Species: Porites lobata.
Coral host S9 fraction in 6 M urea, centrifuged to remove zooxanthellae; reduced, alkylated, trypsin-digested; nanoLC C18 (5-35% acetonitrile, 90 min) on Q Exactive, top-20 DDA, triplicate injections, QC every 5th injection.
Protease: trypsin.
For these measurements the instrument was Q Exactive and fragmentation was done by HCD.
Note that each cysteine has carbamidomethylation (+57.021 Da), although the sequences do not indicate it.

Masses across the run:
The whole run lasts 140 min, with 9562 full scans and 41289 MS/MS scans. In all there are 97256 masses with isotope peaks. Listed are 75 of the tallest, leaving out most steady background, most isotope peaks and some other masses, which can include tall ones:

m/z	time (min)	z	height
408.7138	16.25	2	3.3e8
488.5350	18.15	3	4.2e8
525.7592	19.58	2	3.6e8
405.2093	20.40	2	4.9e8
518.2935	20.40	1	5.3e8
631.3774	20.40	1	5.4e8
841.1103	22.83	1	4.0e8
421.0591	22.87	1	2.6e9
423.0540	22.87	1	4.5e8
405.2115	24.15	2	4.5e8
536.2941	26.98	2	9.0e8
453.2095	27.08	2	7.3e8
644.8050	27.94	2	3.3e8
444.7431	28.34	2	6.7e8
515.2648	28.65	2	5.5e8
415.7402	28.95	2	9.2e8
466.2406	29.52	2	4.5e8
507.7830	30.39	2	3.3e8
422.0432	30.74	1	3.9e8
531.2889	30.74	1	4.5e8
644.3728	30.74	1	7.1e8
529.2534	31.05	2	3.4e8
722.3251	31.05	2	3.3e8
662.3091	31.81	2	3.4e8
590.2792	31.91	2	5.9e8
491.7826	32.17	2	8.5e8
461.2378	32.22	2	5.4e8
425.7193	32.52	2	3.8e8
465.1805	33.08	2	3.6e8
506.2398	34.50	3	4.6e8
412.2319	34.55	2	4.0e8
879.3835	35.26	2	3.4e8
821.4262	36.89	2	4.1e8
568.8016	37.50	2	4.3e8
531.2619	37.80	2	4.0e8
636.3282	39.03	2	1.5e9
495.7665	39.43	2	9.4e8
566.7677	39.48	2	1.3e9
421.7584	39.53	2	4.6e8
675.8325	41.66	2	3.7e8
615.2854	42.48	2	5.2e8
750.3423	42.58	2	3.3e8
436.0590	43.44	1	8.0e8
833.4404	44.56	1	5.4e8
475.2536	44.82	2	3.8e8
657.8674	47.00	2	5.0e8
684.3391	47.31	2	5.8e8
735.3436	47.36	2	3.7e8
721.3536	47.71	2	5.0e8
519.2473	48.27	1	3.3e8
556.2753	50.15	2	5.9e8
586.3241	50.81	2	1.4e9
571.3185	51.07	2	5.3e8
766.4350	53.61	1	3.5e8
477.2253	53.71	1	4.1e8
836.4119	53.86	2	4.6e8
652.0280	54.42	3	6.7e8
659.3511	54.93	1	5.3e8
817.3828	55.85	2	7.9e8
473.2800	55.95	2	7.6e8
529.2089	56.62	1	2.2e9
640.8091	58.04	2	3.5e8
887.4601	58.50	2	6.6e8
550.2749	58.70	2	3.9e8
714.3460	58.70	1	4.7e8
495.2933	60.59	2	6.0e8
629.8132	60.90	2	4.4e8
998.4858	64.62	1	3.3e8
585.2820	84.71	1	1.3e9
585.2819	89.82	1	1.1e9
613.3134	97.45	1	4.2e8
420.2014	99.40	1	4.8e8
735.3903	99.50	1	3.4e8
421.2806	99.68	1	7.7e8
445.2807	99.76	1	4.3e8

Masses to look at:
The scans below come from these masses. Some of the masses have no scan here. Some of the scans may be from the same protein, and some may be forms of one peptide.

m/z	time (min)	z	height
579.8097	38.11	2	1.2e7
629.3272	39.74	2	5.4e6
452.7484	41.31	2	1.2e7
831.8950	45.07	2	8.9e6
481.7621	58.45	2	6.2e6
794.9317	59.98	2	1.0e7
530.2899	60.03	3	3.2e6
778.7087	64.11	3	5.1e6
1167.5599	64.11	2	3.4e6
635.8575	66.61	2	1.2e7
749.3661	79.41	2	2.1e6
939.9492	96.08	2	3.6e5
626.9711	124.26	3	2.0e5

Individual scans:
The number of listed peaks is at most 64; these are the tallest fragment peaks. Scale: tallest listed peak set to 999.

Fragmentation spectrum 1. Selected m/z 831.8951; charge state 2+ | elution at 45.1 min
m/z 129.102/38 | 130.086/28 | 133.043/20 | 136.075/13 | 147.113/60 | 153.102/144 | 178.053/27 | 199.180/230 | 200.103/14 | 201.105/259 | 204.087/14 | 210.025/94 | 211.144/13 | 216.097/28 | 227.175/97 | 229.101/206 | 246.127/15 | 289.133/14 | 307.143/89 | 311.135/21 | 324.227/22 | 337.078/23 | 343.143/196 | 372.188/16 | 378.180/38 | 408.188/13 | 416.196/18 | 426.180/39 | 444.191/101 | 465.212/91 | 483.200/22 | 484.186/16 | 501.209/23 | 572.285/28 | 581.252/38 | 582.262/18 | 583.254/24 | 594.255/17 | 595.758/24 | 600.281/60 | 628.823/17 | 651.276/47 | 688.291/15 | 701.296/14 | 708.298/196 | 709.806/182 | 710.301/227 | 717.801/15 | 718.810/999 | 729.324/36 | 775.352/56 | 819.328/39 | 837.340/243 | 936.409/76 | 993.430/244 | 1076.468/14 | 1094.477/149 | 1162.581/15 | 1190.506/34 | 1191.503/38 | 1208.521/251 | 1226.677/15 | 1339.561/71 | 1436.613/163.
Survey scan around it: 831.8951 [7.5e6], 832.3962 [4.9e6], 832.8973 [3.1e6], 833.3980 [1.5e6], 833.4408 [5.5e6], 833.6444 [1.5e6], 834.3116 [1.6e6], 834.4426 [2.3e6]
Assignment: LLPMNTGVEGGESACK
Confidence: 99%
Alternative assignments: none found
What each peak is:
mz,ion
147.113,y1
307.143,y2
378.180,y3
465.212,y4
594.255,y5
651.276,y6
708.298,y7
837.340,y8
936.409,y9
993.430,y10
1094.477,y11
1208.521,y12
1339.561,y13
1436.613,y14
718.810,y14++
775.352,y15++
227.175,b2
324.227,b3
129.102,y1-H2O
130.086,y1-NH3
289.133,y2-H2O
819.328,y8-H2O
1076.468,y11-H2O
1190.506,y12-H2O
1191.503,y12-NH3
595.758,y12-H2O++
709.806,y14-H2O++
710.301,y14-NH3++
199.180,a2
201.105,int. PM-CO
211.144,int. LP
216.097,int. NT
229.101,int. PM
343.143,int. PMN
372.188,int. NTGV
444.191,int. PMNT
501.209,int. PMNTG
600.281,int. PMNTGV
133.043,imm(C(cam))

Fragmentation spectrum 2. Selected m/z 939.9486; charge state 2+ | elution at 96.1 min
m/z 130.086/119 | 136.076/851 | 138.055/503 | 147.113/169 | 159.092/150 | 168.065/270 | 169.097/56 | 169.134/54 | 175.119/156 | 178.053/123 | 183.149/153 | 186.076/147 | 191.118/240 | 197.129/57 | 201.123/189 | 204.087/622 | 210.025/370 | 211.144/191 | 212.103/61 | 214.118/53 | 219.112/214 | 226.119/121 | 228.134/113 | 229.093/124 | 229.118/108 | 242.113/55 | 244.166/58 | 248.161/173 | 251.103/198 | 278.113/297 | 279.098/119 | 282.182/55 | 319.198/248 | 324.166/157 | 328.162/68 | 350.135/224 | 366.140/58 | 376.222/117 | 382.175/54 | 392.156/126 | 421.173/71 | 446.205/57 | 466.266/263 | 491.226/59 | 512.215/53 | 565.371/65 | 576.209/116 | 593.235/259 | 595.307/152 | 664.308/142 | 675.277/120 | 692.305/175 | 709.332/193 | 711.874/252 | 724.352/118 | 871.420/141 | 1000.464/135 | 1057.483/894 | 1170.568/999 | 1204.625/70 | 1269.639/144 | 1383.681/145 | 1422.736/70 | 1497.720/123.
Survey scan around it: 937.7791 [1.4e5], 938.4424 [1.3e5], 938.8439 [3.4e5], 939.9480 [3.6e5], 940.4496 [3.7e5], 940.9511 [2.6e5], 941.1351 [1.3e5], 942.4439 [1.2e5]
Assignment: AFYNNVLGEFEEFATK
Confidence: 99%
Alternative assignments: none found
What each peak is:
mz,ion
147.113,y1
248.161,y2
319.198,y3
466.266,y4
595.307,y5
724.352,y6
871.420,y7
1000.464,y8
1057.483,y9
1170.568,y10
1269.639,y11
1383.681,y12
1497.720,y13
219.112,b2
382.175,b3
709.332,b6
130.086,y1-NH3
593.235,b5-NH3
692.305,b6-NH3
191.118,a2
214.118,int. NV
229.093,int. NN
278.113,int. YN
328.162,int. NNV
392.156,int. YNN
491.226,int. YNNV
136.076,imm(Y)

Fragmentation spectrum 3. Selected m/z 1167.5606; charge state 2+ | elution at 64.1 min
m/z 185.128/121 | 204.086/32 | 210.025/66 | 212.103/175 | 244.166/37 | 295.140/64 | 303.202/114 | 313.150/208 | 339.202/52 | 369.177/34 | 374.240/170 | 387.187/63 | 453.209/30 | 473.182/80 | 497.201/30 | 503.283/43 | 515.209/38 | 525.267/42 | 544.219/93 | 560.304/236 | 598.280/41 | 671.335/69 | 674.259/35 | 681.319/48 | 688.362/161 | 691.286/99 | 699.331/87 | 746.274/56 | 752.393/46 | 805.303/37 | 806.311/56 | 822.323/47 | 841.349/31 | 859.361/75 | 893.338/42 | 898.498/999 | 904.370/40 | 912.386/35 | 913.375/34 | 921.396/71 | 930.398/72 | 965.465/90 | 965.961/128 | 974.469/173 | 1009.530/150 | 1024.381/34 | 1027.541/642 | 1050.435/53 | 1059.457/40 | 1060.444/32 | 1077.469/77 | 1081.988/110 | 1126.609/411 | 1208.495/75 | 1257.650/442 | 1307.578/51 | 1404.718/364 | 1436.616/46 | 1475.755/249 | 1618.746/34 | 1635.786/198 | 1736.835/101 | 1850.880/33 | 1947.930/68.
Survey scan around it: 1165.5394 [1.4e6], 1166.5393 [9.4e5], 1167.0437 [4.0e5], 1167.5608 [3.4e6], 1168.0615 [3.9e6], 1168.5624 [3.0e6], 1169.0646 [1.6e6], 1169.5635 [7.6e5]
Assignment: AISDPNTCAFMVEPIQGEAGVK
Confidence: 99%
Alternative assignments: none found
What each peak is:
mz,ion
303.202,y3
374.240,y4
503.283,y5
560.304,y6
688.362,y7
898.498,y9
1027.541,y10
1126.609,y11
1257.650,y12
1404.718,y13
1475.755,y14
1635.786,y15
1736.835,y16
1850.880,y17
1947.930,y18
974.469,y18++
185.128,b2
387.187,b4
598.280,b6
699.331,b7
859.361,b8
930.398,b9
1077.469,b10
1307.578,b12
1436.616,b13
671.335,y7-NH3
1009.530,y10-H2O
1618.746,y15-NH3
965.465,y18-H2O++
965.961,y18-NH3++
369.177,b4-H2O
681.319,b7-H2O
841.349,b8-H2O
912.386,b9-H2O
913.375,b9-NH3
1059.457,b10-H2O
1060.444,b10-NH3
244.166,a3
212.103,int. PN
295.140,int. PNT-H2O
313.150,int. PNT
339.202,int. PIQ
473.182,int. PNTC
525.267,int. PIQGE
544.219,int. PNTCA
691.286,int. PNTCAF

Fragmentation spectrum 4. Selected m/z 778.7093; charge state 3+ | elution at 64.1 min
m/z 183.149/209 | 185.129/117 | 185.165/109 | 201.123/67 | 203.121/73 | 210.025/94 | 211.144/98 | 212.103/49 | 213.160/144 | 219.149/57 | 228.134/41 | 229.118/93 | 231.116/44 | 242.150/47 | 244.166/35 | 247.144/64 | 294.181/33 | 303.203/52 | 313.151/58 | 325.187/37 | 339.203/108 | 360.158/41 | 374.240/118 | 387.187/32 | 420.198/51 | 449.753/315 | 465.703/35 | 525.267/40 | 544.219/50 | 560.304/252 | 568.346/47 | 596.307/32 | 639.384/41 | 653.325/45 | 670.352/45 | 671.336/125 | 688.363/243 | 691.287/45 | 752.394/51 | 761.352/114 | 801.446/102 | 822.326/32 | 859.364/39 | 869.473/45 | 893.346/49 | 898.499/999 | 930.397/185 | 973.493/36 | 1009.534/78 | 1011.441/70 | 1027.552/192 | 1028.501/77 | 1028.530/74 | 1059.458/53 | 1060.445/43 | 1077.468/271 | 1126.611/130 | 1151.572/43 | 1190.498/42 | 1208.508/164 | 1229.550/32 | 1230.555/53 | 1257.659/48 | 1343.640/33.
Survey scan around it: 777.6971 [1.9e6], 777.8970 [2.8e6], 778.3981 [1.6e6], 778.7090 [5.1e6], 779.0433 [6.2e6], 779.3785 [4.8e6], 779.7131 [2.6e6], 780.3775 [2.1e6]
Same neutral mass as scan 3, at another charge and at about the same time. Recurring here: scan 3's y3, y4, y6, y7, y9, y10, y11 and y12.
Assignment: AISDPNTCAFMVEPIQGEAGVK
Confidence: 99%
Alternative assignments: none found
What each peak is:
mz,ion
303.203,y3
374.240,y4
560.304,y6
688.363,y7
801.446,y8
898.499,y9
449.753,y9++
1027.552,y10
1126.611,y11
1257.659,y12
185.129,b2
387.187,b4
859.364,b8
930.397,b9
1077.468,b10
1208.508,b11
670.352,y7-H2O
671.336,y7-NH3
1009.534,y10-H2O
1059.458,b10-H2O
1060.445,b10-NH3
1190.498,b11-H2O
244.166,a3
183.149,int. PI-CO
201.123,int. IS
203.121,int. MV-CO
211.144,int. PI
212.103,int. PN
228.134,int. AGV
229.118,int. VE
231.116,int. MV
242.150,int. IQ
313.151,int. PNT
339.203,int. PIQ
360.158,int. MVE
525.267,int. PIQGE
544.219,int. PNTCA
596.307,int. PIQGEA
691.287,int. PNTCAF

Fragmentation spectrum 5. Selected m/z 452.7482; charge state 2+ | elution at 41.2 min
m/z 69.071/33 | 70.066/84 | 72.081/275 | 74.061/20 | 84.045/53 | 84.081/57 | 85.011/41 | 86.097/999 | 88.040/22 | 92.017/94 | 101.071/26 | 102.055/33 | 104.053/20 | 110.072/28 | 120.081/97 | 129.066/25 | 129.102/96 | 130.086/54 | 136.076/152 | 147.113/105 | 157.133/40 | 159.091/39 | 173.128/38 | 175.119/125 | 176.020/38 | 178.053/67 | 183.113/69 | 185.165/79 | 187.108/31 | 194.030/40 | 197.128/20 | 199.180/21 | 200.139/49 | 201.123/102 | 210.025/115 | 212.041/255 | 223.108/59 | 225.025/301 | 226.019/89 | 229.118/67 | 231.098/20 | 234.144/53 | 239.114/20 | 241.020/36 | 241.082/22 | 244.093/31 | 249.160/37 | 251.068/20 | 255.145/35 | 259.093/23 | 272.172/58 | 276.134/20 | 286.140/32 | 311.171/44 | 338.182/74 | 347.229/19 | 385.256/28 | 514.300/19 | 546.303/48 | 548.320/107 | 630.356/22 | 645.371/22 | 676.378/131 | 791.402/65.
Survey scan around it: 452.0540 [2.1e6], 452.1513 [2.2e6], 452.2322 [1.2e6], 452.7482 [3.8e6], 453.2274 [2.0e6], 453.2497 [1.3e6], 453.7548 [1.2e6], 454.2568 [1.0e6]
Assignment: LDQPIYR
Confidence: 70%
Alternative assignments: none found
What each peak is:
mz,ion
175.119,y1
338.182,y2
548.320,y4
676.378,y5
791.402,y6
229.118,b2
201.123,a2
70.066,imm(P)
84.045,imm(Q-NH3)
86.097,imm(L/I)
88.040,imm(D)
101.071,imm(Q)
136.076,imm(Y)

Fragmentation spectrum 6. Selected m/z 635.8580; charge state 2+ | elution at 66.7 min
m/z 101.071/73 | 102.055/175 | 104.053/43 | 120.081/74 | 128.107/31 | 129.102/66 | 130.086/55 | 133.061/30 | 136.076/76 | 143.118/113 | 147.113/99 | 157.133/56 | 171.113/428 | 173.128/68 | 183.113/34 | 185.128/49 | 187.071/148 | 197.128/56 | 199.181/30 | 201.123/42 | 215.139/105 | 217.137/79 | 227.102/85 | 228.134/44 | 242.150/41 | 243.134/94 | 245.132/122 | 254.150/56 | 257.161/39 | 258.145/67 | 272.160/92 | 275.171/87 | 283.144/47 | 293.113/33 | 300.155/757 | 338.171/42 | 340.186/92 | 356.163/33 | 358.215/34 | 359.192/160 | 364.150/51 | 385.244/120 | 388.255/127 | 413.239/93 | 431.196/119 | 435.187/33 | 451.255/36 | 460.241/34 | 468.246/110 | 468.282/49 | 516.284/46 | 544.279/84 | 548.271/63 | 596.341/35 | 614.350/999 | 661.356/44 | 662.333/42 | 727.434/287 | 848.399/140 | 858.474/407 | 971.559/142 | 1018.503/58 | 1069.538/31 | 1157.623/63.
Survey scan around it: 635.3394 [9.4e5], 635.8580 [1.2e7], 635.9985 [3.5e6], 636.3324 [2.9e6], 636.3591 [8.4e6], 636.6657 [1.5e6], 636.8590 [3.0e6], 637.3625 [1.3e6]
Assignment: LGEIMIPELQK
Confidence: 99%
Alternative assignments: none found
What each peak is:
mz,ion
147.113,y1
275.171,y2
388.255,y3
614.350,y5
727.434,y6
858.474,y7
971.559,y8
1157.623,y10
171.113,b2
300.155,b3
413.239,b4
544.279,b5
129.102,y1-H2O
130.086,y1-NH3
257.161,y2-H2O
258.145,y2-NH3
596.341,y5-H2O
143.118,a2
272.160,a3
385.244,a4
516.284,a5
187.071,int. GE
215.139,int. EI-CO
217.137,int. IM-CO
227.102,int. PE
242.150,int. LQ
243.134,int. EI
245.132,int. IM
340.186,int. IPE
358.215,int. IMI
431.196,int. GEIM
468.246,int. PELQ
101.071,imm(Q)
102.055,imm(E)
104.053,imm(M)

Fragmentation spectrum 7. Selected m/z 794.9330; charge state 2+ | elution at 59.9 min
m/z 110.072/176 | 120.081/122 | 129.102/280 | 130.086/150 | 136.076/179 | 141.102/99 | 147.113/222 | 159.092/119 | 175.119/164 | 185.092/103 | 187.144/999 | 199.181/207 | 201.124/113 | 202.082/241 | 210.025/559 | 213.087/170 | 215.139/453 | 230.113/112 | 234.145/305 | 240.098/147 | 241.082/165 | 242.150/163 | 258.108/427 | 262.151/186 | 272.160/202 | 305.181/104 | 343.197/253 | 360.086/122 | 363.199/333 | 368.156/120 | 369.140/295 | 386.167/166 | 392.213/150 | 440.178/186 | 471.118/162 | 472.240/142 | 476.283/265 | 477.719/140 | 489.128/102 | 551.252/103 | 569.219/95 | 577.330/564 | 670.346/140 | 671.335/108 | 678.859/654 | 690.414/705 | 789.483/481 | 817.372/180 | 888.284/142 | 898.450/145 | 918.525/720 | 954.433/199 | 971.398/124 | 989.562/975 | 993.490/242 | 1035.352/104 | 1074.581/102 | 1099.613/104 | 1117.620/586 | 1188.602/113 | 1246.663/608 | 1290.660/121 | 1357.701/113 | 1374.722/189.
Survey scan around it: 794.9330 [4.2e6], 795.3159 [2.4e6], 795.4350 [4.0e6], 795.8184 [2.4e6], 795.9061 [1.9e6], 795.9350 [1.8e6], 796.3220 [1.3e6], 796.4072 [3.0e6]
Assignment: TLQEQAEVLTLTSR
Confidence: 99%
Alternative assignments: none found
What each peak is:
mz,ion
175.119,y1
262.151,y2
363.199,y3
476.283,y4
577.330,y5
690.414,y6
789.483,y7
918.525,y8
989.562,y9
1117.620,y10
1246.663,y11
1374.722,y12
215.139,b2
343.197,b3
472.240,b4
671.335,b6
1099.613,y10-H2O
1357.701,y12-NH3
678.859,y12-H2O++
187.144,a2
230.113,int. QE-CO
240.098,int. QE-H2O
242.150,int. LQ
258.108,int. QE
368.156,int. QEQ-H2O
386.167,int. QEQ

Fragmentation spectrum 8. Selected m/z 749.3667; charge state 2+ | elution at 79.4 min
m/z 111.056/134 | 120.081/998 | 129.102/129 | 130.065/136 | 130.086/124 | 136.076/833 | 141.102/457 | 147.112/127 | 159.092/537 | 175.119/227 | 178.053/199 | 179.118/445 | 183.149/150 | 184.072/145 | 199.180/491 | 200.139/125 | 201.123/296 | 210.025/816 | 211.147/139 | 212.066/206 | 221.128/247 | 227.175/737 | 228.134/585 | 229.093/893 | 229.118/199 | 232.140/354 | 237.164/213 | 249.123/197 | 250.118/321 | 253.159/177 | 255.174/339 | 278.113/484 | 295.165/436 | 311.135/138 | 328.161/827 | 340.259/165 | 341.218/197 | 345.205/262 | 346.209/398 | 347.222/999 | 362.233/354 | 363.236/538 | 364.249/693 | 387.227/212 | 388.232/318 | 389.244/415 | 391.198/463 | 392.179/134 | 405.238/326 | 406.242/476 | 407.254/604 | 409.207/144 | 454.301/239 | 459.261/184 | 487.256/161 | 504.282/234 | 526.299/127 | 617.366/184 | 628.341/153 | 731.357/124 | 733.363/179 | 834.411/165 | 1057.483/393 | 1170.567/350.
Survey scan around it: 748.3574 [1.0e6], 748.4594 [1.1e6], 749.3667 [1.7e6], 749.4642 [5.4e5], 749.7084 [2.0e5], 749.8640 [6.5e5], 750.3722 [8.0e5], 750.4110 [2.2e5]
Against scan 2, this peptide measures about 381.16 Da lighter. The peaks in common include scan 2's y1, y9 and y10. Moved by the same mass: scan 2's b6 to 328.161 (b3 here).
Assignment: NNVLGEFEEFATK
Confidence: 80%
Alternative assignments: none found
What each peak is:
mz,ion
147.112,y1
1057.483,y9
1170.567,y10
229.093,b2
328.161,b3
129.102,y1-H2O
130.086,y1-NH3
212.066,b2-NH3
311.135,b3-NH3
120.081,imm(F)

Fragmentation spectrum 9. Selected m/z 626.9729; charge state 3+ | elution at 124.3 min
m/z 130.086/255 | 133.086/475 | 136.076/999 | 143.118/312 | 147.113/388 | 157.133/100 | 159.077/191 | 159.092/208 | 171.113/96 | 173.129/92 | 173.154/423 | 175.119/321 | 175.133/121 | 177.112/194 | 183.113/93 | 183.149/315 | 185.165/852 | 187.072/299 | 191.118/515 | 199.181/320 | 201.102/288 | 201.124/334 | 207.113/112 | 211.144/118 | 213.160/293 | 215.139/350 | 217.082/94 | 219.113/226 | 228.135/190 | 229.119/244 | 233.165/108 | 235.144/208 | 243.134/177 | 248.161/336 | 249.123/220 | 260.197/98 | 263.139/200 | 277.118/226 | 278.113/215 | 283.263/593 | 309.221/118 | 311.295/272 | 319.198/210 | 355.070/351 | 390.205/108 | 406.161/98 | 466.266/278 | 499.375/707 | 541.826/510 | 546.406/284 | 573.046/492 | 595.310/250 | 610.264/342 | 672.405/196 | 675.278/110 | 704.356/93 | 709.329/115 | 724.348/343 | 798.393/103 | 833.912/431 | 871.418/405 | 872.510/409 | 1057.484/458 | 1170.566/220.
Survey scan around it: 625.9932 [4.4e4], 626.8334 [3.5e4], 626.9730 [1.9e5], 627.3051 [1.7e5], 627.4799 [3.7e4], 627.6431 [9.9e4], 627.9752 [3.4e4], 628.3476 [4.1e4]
The same neutral mass as scan 2, in a different charge state, but 28 min later. Recurring here: that scan's y2, y3, y4, y5, y6, y7, y9 and y10.
Assignment: AFYNNVLGEFEEFATK
Confidence: 90%
Alternative assignments: none found
What each peak is:
mz,ion
147.113,y1
248.161,y2
319.198,y3
466.266,y4
595.310,y5
724.348,y6
871.418,y7
1057.484,y9
1170.566,y10
219.113,b2
610.264,b5
709.329,b6
130.086,y1-NH3
201.102,b2-H2O
191.118,a2
406.161,int. EFE
136.076,imm(Y)

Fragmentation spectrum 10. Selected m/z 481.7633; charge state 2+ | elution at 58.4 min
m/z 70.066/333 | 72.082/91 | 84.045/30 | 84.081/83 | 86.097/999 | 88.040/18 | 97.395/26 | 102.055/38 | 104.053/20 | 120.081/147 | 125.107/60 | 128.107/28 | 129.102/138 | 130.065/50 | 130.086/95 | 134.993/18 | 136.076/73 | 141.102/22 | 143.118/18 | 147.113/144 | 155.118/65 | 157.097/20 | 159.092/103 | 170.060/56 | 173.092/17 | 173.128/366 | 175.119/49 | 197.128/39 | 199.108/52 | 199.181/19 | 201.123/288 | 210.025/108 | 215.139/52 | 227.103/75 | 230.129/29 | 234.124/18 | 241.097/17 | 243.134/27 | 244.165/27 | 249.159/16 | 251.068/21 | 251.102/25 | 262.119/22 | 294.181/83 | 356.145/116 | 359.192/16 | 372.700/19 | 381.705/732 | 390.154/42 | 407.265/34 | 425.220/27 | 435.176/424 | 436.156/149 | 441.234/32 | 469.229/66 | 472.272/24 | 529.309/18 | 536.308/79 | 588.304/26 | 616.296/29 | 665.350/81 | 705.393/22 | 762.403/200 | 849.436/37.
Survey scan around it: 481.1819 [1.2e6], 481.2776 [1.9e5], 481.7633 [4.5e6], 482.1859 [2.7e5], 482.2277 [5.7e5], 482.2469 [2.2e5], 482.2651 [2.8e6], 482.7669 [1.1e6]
Assignment: LSPEEIFK
Confidence: 99%
Alternative assignments: none found
What each peak is:
mz,ion
147.113,y1
294.181,y2
407.265,y3
536.308,y4
665.350,y5
762.403,y6
381.705,y6++
849.436,y7
425.220,y7++
201.123,b2
129.102,y1-H2O
130.086,y1-NH3
372.700,y6-H2O++
173.128,a2
199.108,int. PE-CO
215.139,int. EI-CO
227.103,int. PE
243.134,int. EI
356.145,int. PEE
469.229,int. PEEI
616.296,int. PEEIF
70.066,imm(P)
84.045,imm(E-H2O)
84.081,imm(K-NH3)
86.097,imm(L/I)
102.055,imm(E)
120.081,imm(F)

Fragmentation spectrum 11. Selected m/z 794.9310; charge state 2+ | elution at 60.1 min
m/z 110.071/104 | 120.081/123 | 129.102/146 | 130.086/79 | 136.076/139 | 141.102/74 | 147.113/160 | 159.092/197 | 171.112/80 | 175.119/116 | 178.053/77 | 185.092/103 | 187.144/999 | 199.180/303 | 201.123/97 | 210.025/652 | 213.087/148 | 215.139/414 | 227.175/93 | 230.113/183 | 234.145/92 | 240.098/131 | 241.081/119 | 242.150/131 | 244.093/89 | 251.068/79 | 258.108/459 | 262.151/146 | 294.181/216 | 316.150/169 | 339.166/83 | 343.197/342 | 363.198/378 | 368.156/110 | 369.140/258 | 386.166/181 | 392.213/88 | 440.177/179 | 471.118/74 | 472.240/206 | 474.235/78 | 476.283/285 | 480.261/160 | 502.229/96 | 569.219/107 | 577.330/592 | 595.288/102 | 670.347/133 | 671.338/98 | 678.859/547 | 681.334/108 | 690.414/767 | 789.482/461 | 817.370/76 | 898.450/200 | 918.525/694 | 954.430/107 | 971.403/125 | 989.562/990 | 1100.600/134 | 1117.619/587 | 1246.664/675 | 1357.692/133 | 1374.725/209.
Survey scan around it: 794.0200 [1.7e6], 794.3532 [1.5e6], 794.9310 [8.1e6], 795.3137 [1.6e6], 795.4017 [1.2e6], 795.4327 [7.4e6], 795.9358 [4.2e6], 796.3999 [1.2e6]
The same precursor as scan 7 and at about the same time. The peaks in common include scan 7's y5, y6, y7, y8, y9, y10, y11 and y12.
Assignment: TLQEQAEVLTLTSR
Confidence: 99%
Alternative assignments: none found
What each peak is:
mz,ion
175.119,y1
262.151,y2
363.198,y3
476.283,y4
577.330,y5
690.414,y6
789.482,y7
918.525,y8
989.562,y9
1117.619,y10
1246.664,y11
1374.725,y12
215.139,b2
343.197,b3
472.240,b4
671.338,b6
1100.600,y10-NH3
1357.692,y12-NH3
678.859,y12-H2O++
187.144,a2
230.113,int. QE-CO
240.098,int. QE-H2O
242.150,int. LQ
258.108,int. QE
368.156,int. QEQ-H2O
386.166,int. QEQ

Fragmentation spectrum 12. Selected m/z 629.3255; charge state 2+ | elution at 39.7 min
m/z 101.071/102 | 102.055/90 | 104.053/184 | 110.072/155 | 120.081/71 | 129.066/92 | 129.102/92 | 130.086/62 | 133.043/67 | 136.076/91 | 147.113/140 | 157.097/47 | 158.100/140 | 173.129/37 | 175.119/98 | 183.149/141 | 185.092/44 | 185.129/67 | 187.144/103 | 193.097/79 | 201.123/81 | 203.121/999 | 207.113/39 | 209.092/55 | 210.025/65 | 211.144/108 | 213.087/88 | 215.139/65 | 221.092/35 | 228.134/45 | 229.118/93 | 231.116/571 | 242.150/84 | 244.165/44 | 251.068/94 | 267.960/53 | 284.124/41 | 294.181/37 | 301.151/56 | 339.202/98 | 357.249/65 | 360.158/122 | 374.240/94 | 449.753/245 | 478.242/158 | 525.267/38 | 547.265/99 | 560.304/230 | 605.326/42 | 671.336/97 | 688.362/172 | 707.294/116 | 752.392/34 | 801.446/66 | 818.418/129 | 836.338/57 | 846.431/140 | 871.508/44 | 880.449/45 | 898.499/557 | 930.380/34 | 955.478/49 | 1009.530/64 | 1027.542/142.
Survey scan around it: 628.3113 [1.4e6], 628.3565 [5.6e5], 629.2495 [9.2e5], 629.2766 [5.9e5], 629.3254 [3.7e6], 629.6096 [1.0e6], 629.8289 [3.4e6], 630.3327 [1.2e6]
Relative to scan 4, the neutral mass is about 1076.47 Da lighter. Shared peaks include scan 4's y4, y6, y7, y8, y9, y9++ and y10.
Assignment: MVEPIQGEAGVK
Confidence: 90%
Alternative assignments: none found
What each peak is:
mz,ion
147.113,y1
374.240,y4
560.304,y6
688.362,y7
801.446,y8
898.499,y9
449.753,y9++
1027.542,y10
231.116,b2
360.158,b3
129.102,y1-H2O
130.086,y1-NH3
671.336,y7-NH3
1009.530,y10-H2O
203.121,a2
129.066,int. AG
157.097,int. GV
183.149,int. PI-CO
201.123,int. VE-CO
211.144,int. PI
228.134,int. AGV
229.118,int. VE
242.150,int. IQ
339.202,int. PIQ
525.267,int. PIQGE
101.071,imm(Q)
102.055,imm(E)
104.053,imm(M)

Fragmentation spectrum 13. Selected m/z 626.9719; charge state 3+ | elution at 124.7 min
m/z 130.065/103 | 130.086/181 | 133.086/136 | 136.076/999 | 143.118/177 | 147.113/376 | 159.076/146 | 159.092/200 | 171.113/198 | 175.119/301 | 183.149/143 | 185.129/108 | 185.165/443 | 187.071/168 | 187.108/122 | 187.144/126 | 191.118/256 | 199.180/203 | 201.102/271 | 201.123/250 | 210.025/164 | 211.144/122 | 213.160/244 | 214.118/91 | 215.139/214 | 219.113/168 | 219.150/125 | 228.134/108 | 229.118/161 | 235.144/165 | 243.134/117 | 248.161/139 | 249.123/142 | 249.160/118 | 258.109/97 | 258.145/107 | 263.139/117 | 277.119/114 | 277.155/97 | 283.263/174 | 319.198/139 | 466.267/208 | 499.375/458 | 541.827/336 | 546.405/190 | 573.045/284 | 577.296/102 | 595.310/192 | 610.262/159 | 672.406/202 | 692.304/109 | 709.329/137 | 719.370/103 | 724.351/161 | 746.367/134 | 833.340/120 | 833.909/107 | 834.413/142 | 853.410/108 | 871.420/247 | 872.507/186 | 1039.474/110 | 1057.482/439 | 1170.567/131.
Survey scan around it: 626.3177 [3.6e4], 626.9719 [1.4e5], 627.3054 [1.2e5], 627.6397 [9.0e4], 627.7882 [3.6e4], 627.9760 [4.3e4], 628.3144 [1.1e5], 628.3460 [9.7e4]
Same precursor as scan 9 and at about the same time. Recurring here: that scan's y2, y3, y4, y5, y6, y7, y9 and y10.
Assignment: AFYNNVLGEFEEFATK
Confidence: 99%
Alternative assignments: none found
What each peak is:
mz,ion
147.113,y1
248.161,y2
319.198,y3
466.267,y4
595.310,y5
724.351,y6
871.420,y7
1057.482,y9
1170.567,y10
219.113,b2
610.262,b5
709.329,b6
130.086,y1-NH3
577.296,y5-H2O
853.410,y7-H2O
1039.474,y9-H2O
201.102,b2-H2O
692.304,b6-NH3
191.118,a2
136.076,imm(Y)

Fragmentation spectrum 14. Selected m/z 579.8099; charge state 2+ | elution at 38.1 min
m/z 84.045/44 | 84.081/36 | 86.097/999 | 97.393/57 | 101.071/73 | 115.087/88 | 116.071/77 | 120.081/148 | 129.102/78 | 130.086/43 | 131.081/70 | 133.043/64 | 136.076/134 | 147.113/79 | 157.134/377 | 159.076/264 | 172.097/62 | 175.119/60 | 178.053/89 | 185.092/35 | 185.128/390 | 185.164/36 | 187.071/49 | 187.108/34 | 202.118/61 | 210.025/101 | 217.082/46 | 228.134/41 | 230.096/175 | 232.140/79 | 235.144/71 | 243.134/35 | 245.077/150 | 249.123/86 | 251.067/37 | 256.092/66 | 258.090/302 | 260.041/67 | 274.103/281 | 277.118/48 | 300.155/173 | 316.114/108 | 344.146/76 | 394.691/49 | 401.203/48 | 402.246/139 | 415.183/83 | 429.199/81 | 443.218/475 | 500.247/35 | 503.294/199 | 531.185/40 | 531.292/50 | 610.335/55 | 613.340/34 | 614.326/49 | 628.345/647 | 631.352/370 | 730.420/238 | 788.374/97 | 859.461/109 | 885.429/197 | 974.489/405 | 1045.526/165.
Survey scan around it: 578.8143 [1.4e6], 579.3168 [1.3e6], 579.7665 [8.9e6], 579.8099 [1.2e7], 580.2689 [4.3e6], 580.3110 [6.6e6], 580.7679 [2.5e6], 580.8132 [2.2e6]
Assignment: IADEVQTGLGR
Confidence: 99%
Alternative assignments: none found
What each peak is:
mz,ion
175.119,y1
232.140,y2
402.246,y4
503.294,y5
631.352,y6
730.420,y7
859.461,y8
974.489,y9
1045.526,y10
185.128,b2
300.155,b3
429.199,b4
613.340,y6-H2O
614.326,y6-NH3
157.134,a2
401.203,a4
131.081,int. TG-CO
159.076,int. TG
187.071,int. AD
217.082,int. DE-CO
228.134,int. VQ
245.077,int. DE
316.114,int. ADE
344.146,int. DEV
415.183,int. ADEV
84.045,imm(E-H2O)
86.097,imm(L/I)
101.071,imm(Q)

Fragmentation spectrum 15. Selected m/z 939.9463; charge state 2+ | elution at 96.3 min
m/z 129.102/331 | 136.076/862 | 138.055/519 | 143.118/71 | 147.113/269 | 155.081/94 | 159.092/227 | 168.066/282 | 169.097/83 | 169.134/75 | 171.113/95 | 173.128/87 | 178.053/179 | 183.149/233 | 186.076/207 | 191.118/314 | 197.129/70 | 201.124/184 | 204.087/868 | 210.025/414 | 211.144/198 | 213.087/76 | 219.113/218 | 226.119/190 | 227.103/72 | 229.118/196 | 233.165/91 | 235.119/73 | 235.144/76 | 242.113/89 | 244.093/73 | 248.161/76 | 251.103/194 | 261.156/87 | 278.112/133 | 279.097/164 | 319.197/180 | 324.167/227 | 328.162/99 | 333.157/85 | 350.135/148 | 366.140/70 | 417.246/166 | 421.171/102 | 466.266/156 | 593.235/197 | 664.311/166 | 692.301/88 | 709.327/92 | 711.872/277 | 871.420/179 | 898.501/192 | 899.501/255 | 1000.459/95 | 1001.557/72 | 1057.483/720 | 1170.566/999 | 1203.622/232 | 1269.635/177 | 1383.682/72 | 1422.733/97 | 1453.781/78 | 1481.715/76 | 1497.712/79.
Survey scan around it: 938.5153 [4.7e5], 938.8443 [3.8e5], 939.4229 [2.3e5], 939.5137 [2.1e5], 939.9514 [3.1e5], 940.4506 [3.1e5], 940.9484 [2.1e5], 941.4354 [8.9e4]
The same precursor as scan 2 and at about the same time. Shared peaks include that scan's y4, y7, y8, y9, y10, y11, y12 and y13.
Assignment: AFYNNVLGEFEEFATK
Confidence: 99%
Alternative assignments: none found
What each peak is:
mz,ion
147.113,y1
248.161,y2
319.197,y3
466.266,y4
871.420,y7
1000.459,y8
1057.483,y9
1170.566,y10
1269.635,y11
1383.682,y12
1497.712,y13
219.113,b2
709.327,b6
129.102,y1-H2O
593.235,b5-NH3
692.301,b6-NH3
191.118,a2
328.162,int. NNV
136.076,imm(Y)

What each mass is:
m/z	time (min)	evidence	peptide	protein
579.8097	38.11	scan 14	IADEVQTGLGR	Ornithine aminotransferase (A0ABN8NYW0)
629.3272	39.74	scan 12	MVEPIQGEAGVK	Ornithine aminotransferase (A0ABN8NYW0)
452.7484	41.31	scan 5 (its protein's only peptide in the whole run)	LDQPIYR (uncertain)	COR domain-containing protein (A0ABN8QR37), if the peptide is right (rests on one peptide)
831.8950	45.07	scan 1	LLPMNTGVEGGESACK	Ornithine aminotransferase (A0ABN8NYW0)
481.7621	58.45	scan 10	LSPEEIFK	Ornithine aminotransferase (A0ABN8NYW0)
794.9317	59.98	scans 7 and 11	TLQEQAEVLTLTSR	Ornithine aminotransferase (A0ABN8NYW0)
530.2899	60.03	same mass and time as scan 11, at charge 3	TLQEQAEVLTLTSR	Ornithine aminotransferase (A0ABN8NYW0)
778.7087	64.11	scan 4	AISDPNTCAFMVEPIQGEAGVK	Ornithine aminotransferase (A0ABN8NYW0)
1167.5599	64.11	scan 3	AISDPNTCAFMVEPIQGEAGVK	Ornithine aminotransferase (A0ABN8NYW0)
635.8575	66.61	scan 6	LGEIMIPELQK	Ornithine aminotransferase (A0ABN8NYW0)
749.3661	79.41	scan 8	NNVLGEFEEFATK (uncertain)	Ornithine aminotransferase (A0ABN8NYW0), if the peptide is right
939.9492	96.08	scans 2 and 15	AFYNNVLGEFEEFATK	Ornithine aminotransferase (A0ABN8NYW0)
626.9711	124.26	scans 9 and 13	AFYNNVLGEFEEFATK	Ornithine aminotransferase (A0ABN8NYW0)

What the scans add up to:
- Scans 1, 2, 3, 4, 6, 7, 9, 10, 11, 12, 13, 14 and 15: 8 peptides of Ornithine aminotransferase (PLOB_00032001, A0ABN8NYW0). These scans cover residues 28-35, 90-119, 126-141, 208-229, 251-261 and 342-352 of its 430 residues. Scan 8 may belong here too.